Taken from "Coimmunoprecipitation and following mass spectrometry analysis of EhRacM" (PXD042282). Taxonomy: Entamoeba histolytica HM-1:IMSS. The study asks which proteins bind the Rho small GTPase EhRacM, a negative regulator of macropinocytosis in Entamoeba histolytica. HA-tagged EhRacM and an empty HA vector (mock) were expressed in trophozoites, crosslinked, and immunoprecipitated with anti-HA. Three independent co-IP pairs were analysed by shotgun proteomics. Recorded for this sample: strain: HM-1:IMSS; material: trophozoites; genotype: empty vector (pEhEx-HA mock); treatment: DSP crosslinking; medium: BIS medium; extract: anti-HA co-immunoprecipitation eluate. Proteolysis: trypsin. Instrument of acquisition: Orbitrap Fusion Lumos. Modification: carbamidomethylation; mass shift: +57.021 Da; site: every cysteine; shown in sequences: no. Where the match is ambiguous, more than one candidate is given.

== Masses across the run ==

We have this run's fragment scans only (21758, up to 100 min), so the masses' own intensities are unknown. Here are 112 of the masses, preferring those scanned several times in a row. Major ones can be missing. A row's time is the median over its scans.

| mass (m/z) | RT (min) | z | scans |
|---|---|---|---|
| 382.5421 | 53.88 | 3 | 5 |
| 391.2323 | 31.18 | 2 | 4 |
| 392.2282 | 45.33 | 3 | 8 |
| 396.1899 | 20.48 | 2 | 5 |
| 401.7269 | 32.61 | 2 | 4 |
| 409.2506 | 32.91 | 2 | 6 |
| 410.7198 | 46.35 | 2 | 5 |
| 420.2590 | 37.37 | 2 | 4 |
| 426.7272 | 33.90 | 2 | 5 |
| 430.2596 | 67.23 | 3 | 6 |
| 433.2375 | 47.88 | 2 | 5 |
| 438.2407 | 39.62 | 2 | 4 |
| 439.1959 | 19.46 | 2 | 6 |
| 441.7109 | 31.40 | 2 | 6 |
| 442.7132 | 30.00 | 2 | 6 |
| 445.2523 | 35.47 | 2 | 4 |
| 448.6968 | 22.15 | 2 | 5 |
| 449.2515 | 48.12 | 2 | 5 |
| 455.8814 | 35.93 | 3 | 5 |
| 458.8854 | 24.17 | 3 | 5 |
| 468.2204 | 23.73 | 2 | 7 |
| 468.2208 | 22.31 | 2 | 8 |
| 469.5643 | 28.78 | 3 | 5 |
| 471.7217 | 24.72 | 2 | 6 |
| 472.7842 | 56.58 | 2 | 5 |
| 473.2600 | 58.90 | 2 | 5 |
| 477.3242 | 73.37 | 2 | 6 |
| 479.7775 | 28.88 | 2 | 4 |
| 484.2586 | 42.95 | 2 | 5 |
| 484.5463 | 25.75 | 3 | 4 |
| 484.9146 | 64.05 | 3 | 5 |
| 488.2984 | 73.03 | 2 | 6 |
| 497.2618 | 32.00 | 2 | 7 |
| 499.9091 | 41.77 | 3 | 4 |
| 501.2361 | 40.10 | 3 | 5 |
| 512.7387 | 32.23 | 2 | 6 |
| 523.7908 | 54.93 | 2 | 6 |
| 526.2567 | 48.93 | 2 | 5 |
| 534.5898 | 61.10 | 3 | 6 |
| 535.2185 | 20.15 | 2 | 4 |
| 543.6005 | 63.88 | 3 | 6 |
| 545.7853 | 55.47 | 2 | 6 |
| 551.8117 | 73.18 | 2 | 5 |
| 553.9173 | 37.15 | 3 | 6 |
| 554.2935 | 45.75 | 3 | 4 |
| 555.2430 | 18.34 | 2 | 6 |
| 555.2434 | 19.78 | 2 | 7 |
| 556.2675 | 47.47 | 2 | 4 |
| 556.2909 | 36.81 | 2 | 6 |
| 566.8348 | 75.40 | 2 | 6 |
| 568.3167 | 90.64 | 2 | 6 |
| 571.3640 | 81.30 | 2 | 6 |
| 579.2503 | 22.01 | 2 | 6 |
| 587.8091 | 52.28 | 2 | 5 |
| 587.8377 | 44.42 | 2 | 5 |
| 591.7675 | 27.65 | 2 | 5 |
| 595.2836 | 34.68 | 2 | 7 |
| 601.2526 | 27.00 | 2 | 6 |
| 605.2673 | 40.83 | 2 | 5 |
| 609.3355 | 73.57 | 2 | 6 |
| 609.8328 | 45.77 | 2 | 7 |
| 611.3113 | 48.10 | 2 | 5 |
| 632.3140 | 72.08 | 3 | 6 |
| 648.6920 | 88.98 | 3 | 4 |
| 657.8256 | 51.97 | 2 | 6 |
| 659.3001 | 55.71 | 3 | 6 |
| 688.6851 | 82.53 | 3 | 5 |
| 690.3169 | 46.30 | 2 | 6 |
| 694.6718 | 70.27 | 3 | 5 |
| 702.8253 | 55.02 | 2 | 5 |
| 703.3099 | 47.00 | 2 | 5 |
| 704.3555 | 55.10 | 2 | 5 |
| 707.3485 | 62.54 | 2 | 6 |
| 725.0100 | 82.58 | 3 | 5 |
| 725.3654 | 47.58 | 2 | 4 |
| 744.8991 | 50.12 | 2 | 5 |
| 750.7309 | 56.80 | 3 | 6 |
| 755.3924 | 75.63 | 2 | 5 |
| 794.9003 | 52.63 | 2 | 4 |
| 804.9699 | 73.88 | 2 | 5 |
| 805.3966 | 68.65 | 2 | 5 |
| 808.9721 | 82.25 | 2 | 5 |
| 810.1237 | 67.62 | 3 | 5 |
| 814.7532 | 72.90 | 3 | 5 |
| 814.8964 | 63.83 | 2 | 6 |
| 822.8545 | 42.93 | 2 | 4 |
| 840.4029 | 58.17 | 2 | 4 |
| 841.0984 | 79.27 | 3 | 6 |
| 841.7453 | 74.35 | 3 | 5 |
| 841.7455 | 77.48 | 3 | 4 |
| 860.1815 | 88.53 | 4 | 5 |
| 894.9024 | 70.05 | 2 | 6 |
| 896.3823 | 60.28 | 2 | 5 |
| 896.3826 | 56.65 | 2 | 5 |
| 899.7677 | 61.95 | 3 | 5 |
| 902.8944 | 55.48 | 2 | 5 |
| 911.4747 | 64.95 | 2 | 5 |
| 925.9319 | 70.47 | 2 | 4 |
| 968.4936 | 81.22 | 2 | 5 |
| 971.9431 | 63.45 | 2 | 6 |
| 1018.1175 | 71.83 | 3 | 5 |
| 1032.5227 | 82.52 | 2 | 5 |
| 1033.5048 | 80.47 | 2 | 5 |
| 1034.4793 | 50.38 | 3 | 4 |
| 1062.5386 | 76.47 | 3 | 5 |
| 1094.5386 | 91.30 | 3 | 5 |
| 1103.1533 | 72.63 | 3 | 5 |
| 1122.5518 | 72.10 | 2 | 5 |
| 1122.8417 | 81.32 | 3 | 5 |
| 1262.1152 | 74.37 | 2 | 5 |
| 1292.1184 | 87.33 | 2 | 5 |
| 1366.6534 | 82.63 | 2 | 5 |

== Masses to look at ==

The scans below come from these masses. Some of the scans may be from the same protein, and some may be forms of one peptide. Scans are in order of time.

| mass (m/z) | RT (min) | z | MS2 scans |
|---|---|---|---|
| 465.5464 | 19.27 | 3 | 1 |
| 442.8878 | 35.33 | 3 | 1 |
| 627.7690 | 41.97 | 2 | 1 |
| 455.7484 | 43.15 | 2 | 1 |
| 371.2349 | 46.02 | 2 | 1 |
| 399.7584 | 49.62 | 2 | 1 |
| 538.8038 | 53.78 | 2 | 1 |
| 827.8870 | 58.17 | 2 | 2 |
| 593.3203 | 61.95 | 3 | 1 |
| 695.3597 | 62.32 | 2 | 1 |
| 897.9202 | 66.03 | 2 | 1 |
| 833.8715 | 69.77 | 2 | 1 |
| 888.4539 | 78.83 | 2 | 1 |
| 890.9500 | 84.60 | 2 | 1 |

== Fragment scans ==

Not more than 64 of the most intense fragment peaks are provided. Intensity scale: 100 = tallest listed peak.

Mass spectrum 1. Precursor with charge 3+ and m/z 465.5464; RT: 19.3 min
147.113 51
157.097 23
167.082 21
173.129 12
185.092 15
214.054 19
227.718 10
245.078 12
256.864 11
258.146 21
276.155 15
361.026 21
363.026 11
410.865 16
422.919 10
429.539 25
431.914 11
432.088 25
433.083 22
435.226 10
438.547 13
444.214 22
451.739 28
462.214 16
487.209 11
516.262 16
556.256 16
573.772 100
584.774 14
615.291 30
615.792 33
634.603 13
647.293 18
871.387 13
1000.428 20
Match: TM[+15.9949]DELRENNEK (0.95)
From: SNF7 family protein (EHI_169820, C4M1A5)
Annotation: y1 at 147.113, y2 at 276.155, y7++ at 451.739, y8++ at 516.262, y9++ at 573.772, y10++ at 647.293, y2-H2O at 258.146, y4-NH3 at 487.209, y10-CH4SO++ at 615.291, b2-CH4SO at 185.092, parent-CH4SO+++ at 444.214, y10-CH4SO++ 13C at 615.792

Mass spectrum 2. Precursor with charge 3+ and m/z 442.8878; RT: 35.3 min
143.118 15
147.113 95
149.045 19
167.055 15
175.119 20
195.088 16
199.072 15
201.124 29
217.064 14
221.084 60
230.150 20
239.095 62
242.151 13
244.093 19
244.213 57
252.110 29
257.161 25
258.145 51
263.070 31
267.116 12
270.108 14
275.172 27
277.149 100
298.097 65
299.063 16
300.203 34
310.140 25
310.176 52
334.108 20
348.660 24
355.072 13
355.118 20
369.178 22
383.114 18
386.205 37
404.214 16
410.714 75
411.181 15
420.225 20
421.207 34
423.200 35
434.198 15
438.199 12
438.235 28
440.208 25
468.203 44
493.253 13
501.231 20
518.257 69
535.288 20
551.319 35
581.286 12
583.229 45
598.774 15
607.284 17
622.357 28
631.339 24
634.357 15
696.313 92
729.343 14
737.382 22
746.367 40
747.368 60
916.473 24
Match: ICHGIDLNEQK (0.99)
From: Wntless-like transmembrane domain-containing protein (EHI_179320, C4M9X2)
Annotation: y1 at 147.113, y2 at 275.172, y3 at 404.214, y4 at 518.257, y5 at 631.339, y6 at 746.367, y8 at 916.473, y10++ at 607.284, b3 at 411.181, b4 at 468.203, b5 at 581.286, b6 at 696.313, b6++ at 348.660, y2-H2O at 257.161, y2-NH3 at 258.145, y3-H2O at 386.205, y4-NH3 at 501.231, y6-NH3 at 729.343, y10-NH3++ at 598.774, a4 at 440.208, internal-CHG at 355.118, internal-HGID at 423.200
Another precursor seems to contribute: M[+15.9949]DAIQYK [z=2] - b2 at 263.070, y2 at 310.176, b3 at 334.108, y3 at 438.235, y4 at 551.319, y5 at 622.357, y6 at 737.382

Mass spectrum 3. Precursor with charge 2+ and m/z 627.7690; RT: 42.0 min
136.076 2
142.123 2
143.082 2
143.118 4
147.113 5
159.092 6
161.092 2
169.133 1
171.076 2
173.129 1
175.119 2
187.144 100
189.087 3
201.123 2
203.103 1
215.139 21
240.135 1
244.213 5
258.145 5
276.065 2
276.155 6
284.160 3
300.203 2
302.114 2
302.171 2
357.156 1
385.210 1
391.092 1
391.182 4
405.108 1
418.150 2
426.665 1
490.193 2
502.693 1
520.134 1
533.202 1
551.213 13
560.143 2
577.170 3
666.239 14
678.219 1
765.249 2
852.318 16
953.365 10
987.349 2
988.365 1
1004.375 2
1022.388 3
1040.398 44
Match: TLSTWDCDEK (0.99)
From: Wntless-like transmembrane domain-containing protein (EHI_179320, C4M9X2)
Annotation: y1 at 147.113, y2 at 276.155, y3 at 391.182, y4 at 551.213, y5 at 666.239, y6 at 852.318, y6++ at 426.665, y7 at 953.365, y8 at 1040.398, b2 at 215.139, b3 at 302.171, y2-H2O at 258.145, y4-H2O at 533.202, y6-NH3++ at 418.150, y8-H2O at 1022.388, b3-H2O at 284.160, b4-H2O at 385.210, a2 at 187.144, internal-ST-CO at 161.092, internal-ST-H2O at 171.076, internal-LS-CO at 173.129, internal-ST at 189.087, internal-LS at 201.123, internal-DC at 276.065, internal-WD at 302.114, internal-DCD at 391.092, internal-CDE at 405.108, internal-STWD at 490.193, internal-DCDE at 520.134, internal-WDCD at 577.170, W immonium at 159.092

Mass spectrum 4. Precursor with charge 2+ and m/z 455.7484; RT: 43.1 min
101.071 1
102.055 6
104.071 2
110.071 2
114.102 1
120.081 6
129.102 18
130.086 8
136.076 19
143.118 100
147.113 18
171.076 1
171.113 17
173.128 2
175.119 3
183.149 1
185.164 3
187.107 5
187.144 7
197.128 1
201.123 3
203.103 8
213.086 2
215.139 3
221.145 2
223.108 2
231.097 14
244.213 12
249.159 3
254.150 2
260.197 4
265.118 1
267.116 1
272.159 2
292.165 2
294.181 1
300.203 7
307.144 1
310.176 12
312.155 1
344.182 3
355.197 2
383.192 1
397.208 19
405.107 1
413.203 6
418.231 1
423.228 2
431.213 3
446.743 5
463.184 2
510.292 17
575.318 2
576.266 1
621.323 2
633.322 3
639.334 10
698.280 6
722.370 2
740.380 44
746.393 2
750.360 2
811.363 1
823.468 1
Match: GITEISYK (0.99)
From: Wntless-like transmembrane domain-containing protein (EHI_179320, C4M9X2)
Annotation: y1 at 147.113, y2 at 310.176, y3 at 397.208, y4 at 510.292, y5 at 639.334, y6 at 740.380, b2 at 171.113, b3 at 272.159, y1-H2O at 129.102, y1-NH3 at 130.086, y2-H2O at 292.165, y5-H2O at 621.323, y6-H2O at 722.370, y7-H2O++ at 418.231, b3-H2O at 254.150, b4-H2O at 383.192, a2 at 143.118, parent-H2O++ at 446.743, internal-IS-CO at 173.128, internal-IT-CO at 187.144, internal-IT-H2O at 197.128, internal-IS at 201.123, internal-TE-CO at 203.103, internal-TE-H2O at 213.086, internal-IT at 215.139, internal-TE at 231.097, internal-ITE at 344.182, internal-TEIS at 431.213, E immonium at 102.055, Y immonium at 136.076

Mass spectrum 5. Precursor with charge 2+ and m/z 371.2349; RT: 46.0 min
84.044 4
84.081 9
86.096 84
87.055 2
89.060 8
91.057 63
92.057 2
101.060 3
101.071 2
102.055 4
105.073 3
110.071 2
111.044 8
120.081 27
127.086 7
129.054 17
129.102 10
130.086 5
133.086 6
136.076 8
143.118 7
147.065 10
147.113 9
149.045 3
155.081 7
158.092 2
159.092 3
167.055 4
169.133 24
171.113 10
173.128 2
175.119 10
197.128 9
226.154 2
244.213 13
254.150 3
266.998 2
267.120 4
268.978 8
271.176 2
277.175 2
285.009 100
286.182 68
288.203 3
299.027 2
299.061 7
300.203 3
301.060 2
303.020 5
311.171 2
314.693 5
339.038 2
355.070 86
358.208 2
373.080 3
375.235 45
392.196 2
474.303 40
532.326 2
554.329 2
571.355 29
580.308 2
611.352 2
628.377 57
Match: LGPVSLR (0.99)
From: Wntless-like transmembrane domain-containing protein (EHI_179320, C4M9X2)
Annotation: y1 at 175.119, y2 at 288.203, y3 at 375.235, y4 at 474.303, y5 at 571.355, y5++ at 286.182, y6 at 628.377, y6++ at 314.693, b2 at 171.113, y1-NH3 at 158.092, y2-NH3 at 271.176, y3-NH3 at 358.208, y5-NH3 at 554.329, y5-H2O++ at 277.175, y6-NH3 at 611.352, a2 at 143.118, internal-GP-CO at 127.086, internal-GP at 155.081, internal-PV-CO at 169.133, internal-PV at 197.128, internal-GPV at 254.150, L/I immonium at 86.096

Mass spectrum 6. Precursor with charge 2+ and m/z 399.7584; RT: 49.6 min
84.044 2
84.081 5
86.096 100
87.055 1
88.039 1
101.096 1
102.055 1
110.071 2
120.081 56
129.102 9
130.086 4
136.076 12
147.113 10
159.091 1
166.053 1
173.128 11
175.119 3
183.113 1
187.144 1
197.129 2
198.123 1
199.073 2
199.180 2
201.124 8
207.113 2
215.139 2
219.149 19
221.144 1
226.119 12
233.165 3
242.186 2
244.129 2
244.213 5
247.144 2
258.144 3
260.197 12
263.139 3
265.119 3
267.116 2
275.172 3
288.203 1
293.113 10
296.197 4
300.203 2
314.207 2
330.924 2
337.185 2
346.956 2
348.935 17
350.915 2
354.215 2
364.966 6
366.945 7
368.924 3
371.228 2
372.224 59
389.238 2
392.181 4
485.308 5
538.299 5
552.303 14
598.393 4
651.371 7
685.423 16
Match: ISLIPQK (0.99)
From: Wntless-like transmembrane domain-containing protein (EHI_179320, C4M9X2)
Annotation: y1 at 147.113, y2 at 275.172, y3 at 372.224, y4 at 485.308, y5 at 598.393, y6 at 685.423, b2 at 201.124, b3 at 314.207, y1-H2O at 129.102, y1-NH3 at 130.086, y2-NH3 at 258.144, y3-H2O at 354.215, b2-H2O at 183.113, b3-H2O at 296.197, a2 at 173.128, internal-PQ-CO at 198.123, internal-PQ at 226.119, Q-NH3 immonium at 84.044, K-NH3 immonium at 84.081, L/I immonium at 86.096

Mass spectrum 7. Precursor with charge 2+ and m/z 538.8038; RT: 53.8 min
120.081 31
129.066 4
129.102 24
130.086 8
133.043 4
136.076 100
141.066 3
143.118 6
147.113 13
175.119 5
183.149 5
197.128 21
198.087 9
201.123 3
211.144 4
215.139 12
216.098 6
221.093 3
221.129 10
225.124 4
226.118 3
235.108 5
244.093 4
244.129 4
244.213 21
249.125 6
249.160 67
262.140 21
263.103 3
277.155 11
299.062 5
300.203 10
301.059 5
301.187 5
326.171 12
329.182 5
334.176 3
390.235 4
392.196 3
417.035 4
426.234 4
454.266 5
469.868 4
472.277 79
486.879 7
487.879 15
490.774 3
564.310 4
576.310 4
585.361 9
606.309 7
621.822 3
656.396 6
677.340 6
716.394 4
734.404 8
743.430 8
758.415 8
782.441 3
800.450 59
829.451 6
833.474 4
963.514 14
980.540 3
Match: LYGSALPIDK (0.99)
From: Wntless-like transmembrane domain-containing protein (EHI_179320, C4M9X2)
Annotation: y1 at 147.113, y2 at 262.140, y4 at 472.277, y5 at 585.361, y6 at 656.396, y7 at 743.430, y8 at 800.450, y9 at 963.514, b2 at 277.155, b3 at 334.176, y1-H2O at 129.102, y1-NH3 at 130.086, y2-H2O at 244.129, y4-H2O at 454.266, y8-H2O at 782.441, a2 at 249.160, internal-LP-CO at 183.149, internal-GSA-H2O at 198.087, internal-LP at 211.144, internal-GSA at 216.098, internal-YG at 221.093, internal-PID at 326.171, internal-GSAL at 329.182, Y immonium at 136.076

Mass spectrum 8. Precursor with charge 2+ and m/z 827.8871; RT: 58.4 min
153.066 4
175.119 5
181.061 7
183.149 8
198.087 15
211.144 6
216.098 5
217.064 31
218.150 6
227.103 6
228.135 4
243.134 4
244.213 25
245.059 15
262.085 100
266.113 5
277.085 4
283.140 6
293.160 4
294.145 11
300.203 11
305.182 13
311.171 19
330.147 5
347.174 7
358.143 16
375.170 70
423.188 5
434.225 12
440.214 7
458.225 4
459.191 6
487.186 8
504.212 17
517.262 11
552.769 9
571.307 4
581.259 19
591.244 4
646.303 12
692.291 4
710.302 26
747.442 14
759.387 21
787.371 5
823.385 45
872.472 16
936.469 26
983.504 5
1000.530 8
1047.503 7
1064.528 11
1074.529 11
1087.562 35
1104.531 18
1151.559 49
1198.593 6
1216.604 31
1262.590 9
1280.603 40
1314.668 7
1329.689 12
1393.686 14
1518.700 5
Match: M[+15.9949]NLESQILEM[+15.9949]ESAK (0.99)
From: SNF7 family protein (EHI_169820, C4M1A5)
Annotation: y2 at 218.150, y3 at 305.182, y4 at 434.225, y5 at 581.259, y6 at 710.302, y7 at 823.385, y8 at 936.469, y9 at 1064.528, y10 at 1151.559, y11 at 1280.603, y12 at 1393.686, b2 at 262.085, b3 at 375.170, b4 at 504.212, b5 at 591.244, y5-CH4SO at 517.262, y6-CH4SO at 646.303, y6-H2O at 692.291, y7-CH4SO at 759.387, y8-CH4SO at 872.472, y9-CH4SO at 1000.530, y9-NH3 at 1047.503, y10-CH4SO at 1087.562, y11-CH4SO at 1216.604, y11-H2O at 1262.590, y12-CH4SO at 1329.689, b2-CH4SO at 198.087, b2-NH3 at 245.059, b3-CH4SO at 311.171, b3-NH3 at 358.143, b4-CH4SO at 440.214, b4-NH3 at 487.186, a3 at 347.174, internal-SQ at 216.098, internal-NL at 228.135, internal-LE at 243.134, internal-EM[+15.9949] at 277.085, internal-LESQ at 458.225

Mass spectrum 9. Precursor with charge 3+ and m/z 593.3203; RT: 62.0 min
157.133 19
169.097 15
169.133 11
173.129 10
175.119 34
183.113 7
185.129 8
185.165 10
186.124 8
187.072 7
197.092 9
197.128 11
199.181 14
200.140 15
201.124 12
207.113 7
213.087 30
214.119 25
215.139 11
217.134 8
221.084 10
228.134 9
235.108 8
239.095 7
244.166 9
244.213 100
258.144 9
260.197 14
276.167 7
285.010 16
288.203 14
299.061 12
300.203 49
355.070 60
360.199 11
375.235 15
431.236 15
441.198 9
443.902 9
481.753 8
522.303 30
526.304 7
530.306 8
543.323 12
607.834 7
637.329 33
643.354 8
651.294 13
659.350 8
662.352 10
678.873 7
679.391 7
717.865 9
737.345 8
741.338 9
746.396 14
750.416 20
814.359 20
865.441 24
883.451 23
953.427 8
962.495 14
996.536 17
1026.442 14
Match: VNLQNNVIHLDEEIK (0.90)
From: Wntless-like transmembrane domain-containing protein (EHI_179320, C4M9X2)
Annotation: y2 at 260.197, y6 at 746.396, y7 at 883.451, y8 at 996.536, y11++ at 662.352, b2 at 214.119, y7-H2O at 865.441, y12-NH3++ at 717.865, b2-NH3 at 197.092, a2 at 186.124

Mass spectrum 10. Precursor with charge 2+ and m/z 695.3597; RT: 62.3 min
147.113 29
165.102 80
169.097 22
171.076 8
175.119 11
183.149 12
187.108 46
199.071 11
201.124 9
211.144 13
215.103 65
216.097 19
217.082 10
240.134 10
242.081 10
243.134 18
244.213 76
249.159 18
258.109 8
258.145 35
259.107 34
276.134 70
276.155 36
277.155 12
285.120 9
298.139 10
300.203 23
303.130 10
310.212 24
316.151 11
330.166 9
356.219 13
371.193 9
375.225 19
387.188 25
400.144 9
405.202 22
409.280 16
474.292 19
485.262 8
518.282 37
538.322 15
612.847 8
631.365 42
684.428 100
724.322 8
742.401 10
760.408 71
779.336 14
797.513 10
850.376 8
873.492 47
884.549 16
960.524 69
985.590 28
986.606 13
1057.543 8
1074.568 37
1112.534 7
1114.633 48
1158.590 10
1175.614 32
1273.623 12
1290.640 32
Match: VDTNSLELLEEK (0.99)
From: Wntless-like transmembrane domain-containing protein (EHI_179320, C4M9X2)
Annotation: y1 at 147.113, y2 at 276.155, y3 at 405.202, y4 at 518.282, y5 at 631.365, y6 at 760.408, y7 at 873.492, y8 at 960.524, y9 at 1074.568, y10 at 1175.614, y11 at 1290.640, b2 at 215.103, b3 at 316.151, y2-H2O at 258.145, y3-H2O at 387.188, y6-H2O at 742.401, y9-NH3 at 1057.543, y10-NH3 at 1158.590, y11-NH3 at 1273.623, b3-H2O at 298.139, a2 at 187.108, internal-DT-H2O at 199.071, internal-SL at 201.124, internal-TN at 216.097, internal-DT at 217.082, internal-LE at 243.134, internal-TNS-H2O at 285.120, internal-TNS at 303.130, internal-SLE at 330.166, internal-LEL at 356.219, internal-ELLE at 485.262
Another precursor seems to contribute: FQETSIPIVVEK [z=2] - b2 at 276.134, y3 at 375.225, y4 at 474.292, y6 at 684.428, y7 at 797.513, y8 at 884.549, y9 at 985.590, y10 at 1114.633

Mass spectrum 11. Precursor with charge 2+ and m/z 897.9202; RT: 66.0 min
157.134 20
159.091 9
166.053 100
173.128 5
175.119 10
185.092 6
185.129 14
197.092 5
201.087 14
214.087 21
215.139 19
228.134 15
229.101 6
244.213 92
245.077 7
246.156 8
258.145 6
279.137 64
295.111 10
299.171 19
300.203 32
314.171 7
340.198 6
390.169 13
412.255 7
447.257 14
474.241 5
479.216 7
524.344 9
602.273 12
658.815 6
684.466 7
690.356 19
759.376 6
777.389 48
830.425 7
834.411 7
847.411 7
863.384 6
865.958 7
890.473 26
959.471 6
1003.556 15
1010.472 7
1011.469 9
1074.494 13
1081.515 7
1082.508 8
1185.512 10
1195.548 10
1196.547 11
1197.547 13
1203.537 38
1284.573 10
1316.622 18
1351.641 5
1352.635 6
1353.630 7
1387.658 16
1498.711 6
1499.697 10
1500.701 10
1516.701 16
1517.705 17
Match: KTLTQEEEDELAELM[+15.9949] (0.99)
From: SNF7 family protein (EHI_169820, C4M1A5)
Annotation: y1 at 166.053, y2 at 279.137, y4 at 479.216, b7 at 830.425, b8 at 959.471, b9 at 1074.494, b10 at 1203.537, b10++ at 602.273, b11 at 1316.622, b11++ at 658.815, b12 at 1387.658, b13 at 1516.701, y2-CH4SO at 215.139, y3-H2O at 390.169, internal-ELA at 314.171, b13 13C at 1517.705

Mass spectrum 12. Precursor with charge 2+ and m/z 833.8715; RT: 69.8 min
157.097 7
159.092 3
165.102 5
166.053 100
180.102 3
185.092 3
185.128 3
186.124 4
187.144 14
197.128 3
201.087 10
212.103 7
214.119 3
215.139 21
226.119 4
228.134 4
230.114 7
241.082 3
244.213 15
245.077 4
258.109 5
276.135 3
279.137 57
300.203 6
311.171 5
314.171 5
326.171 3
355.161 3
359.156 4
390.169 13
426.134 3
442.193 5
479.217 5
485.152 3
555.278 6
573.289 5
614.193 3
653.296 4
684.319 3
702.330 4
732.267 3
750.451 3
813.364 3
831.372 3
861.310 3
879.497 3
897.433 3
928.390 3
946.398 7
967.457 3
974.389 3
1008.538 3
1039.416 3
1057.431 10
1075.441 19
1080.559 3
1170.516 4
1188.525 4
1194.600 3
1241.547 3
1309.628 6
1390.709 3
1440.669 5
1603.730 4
Relative to scan 11, this peptide measures about 128.10 Da lighter. Recurring here: scan 11's y1, y2 and y4. Shifted by that mass: scan 11's b7 to 702.330 (b6 here), b8 to 831.372 (b7 here), b9 to 946.398 (b8 here), b10 to 1075.441 (b9 here), b11 to 1188.525 (b10 here).
Match: TLTQEEEDELAELM[+15.9949] (0.99)
From: SNF7 family protein (EHI_169820, C4M1A5)
Annotation: y1 at 166.053, y2 at 279.137, y4 at 479.217, b2 at 215.139, b5 at 573.289, b6 at 702.330, b7 at 831.372, b8 at 946.398, b9 at 1075.441, b10 at 1188.525, y3-H2O at 390.169, b2-H2O at 197.128, b5-H2O at 555.278, b6-H2O at 684.319, b7-H2O at 813.364, b8-H2O at 928.390, b9-H2O at 1057.431, b10-H2O at 1170.516, b11-H2O at 1241.547, a2 at 187.144, internal-LA at 185.128, internal-AE at 201.087, internal-TQ-H2O at 212.103, internal-TQ at 230.114, internal-ED at 245.077, internal-QE at 258.109, internal-ELA at 314.171, internal-TQE at 359.156

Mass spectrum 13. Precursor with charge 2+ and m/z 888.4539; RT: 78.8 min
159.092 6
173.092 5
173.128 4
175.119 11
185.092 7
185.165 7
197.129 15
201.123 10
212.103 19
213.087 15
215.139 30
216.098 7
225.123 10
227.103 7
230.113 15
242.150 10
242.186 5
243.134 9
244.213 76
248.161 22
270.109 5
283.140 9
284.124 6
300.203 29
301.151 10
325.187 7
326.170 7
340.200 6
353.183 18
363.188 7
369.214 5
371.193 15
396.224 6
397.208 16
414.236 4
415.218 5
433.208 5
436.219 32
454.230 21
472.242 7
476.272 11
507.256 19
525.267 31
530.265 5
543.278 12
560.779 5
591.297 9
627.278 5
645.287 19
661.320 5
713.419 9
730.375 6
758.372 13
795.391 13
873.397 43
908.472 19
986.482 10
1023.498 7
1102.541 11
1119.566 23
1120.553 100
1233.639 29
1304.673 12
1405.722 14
Match: no confident match

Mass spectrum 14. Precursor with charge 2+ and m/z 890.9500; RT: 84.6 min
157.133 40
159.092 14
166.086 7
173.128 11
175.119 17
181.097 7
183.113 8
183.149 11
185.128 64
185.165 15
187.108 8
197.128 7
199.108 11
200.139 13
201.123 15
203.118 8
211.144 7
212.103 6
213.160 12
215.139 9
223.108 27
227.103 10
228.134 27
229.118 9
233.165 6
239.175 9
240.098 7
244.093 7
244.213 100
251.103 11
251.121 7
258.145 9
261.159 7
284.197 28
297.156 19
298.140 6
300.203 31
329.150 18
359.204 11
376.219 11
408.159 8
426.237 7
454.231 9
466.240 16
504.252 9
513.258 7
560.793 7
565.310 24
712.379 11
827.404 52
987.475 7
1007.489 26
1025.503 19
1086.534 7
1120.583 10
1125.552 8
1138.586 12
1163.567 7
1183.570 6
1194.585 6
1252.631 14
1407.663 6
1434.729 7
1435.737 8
Match: SLQHVFDPTINLSYF (0.99)
From: F-box domain-containing protein (EHI_092200, C4LUY5)
Annotation: y1 at 166.086, y2 at 329.150, b2 at 201.123, b4 at 466.240, b5 at 565.310, b6 at 712.379, b7 at 827.404, b9 at 1025.503, b9++ at 513.258, b10 at 1138.586, b11 at 1252.631, b2-H2O at 183.113, b9-H2O at 1007.489, b9-H2O++ at 504.252, b10-H2O at 1120.583, b10-H2O++ at 560.793, b13-H2O at 1434.729, a2 at 173.128, internal-PTIN at 426.237, b13-H2O 13C at 1435.737

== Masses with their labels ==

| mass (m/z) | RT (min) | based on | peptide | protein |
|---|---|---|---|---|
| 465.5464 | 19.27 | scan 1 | TM[+15.9949]DELRENNEK | SNF7 family protein (C4M1A5) |
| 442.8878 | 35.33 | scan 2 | ICHGIDLNEQK | Wntless-like transmembrane domain-containing protein (C4M9X2) |
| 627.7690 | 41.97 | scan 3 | TLSTWDCDEK | Wntless-like transmembrane domain-containing protein (C4M9X2) |
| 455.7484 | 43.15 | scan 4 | GITEISYK | Wntless-like transmembrane domain-containing protein (C4M9X2) |
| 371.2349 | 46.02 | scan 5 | LGPVSLR | Wntless-like transmembrane domain-containing protein (C4M9X2) |
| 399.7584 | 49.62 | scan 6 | ISLIPQK | Wntless-like transmembrane domain-containing protein (C4M9X2) |
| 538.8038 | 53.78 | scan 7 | LYGSALPIDK | Wntless-like transmembrane domain-containing protein (C4M9X2) |
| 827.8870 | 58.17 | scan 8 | M[+15.9949]NLESQILEM[+15.9949]ESAK | SNF7 family protein (C4M1A5) |
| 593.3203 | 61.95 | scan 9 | VNLQNNVIHLDEEIK | Wntless-like transmembrane domain-containing protein (C4M9X2) |
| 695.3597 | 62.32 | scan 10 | VDTNSLELLEEK | Wntless-like transmembrane domain-containing protein (C4M9X2) |
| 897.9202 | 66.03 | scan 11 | KTLTQEEEDELAELM[+15.9949] | SNF7 family protein (C4M1A5) |
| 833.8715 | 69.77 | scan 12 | TLTQEEEDELAELM[+15.9949] | SNF7 family protein (C4M1A5) |
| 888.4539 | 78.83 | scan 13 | not assigned | - |
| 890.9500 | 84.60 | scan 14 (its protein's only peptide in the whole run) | SLQHVFDPTINLSYF | F-box domain-containing protein (C4LUY5) (rests on one peptide) |

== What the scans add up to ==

- Scans 1, 8, 11 and 12: 4 peptides of SNF7 family protein (EHI_169820, C4M1A5). These scans cover residues 75-88, 119-129 and 190-204 of its 204 residues.
- Scans 2, 3, 4, 5, 6, 7, 9 and 10: 8 peptides of Wntless-like transmembrane domain-containing protein (EHI_179320, C4M9X2). These scans cover residues 54-63, 71-81, 100-106, 117-134, 138-149, 385-391 and 456-470 of its 492 residues.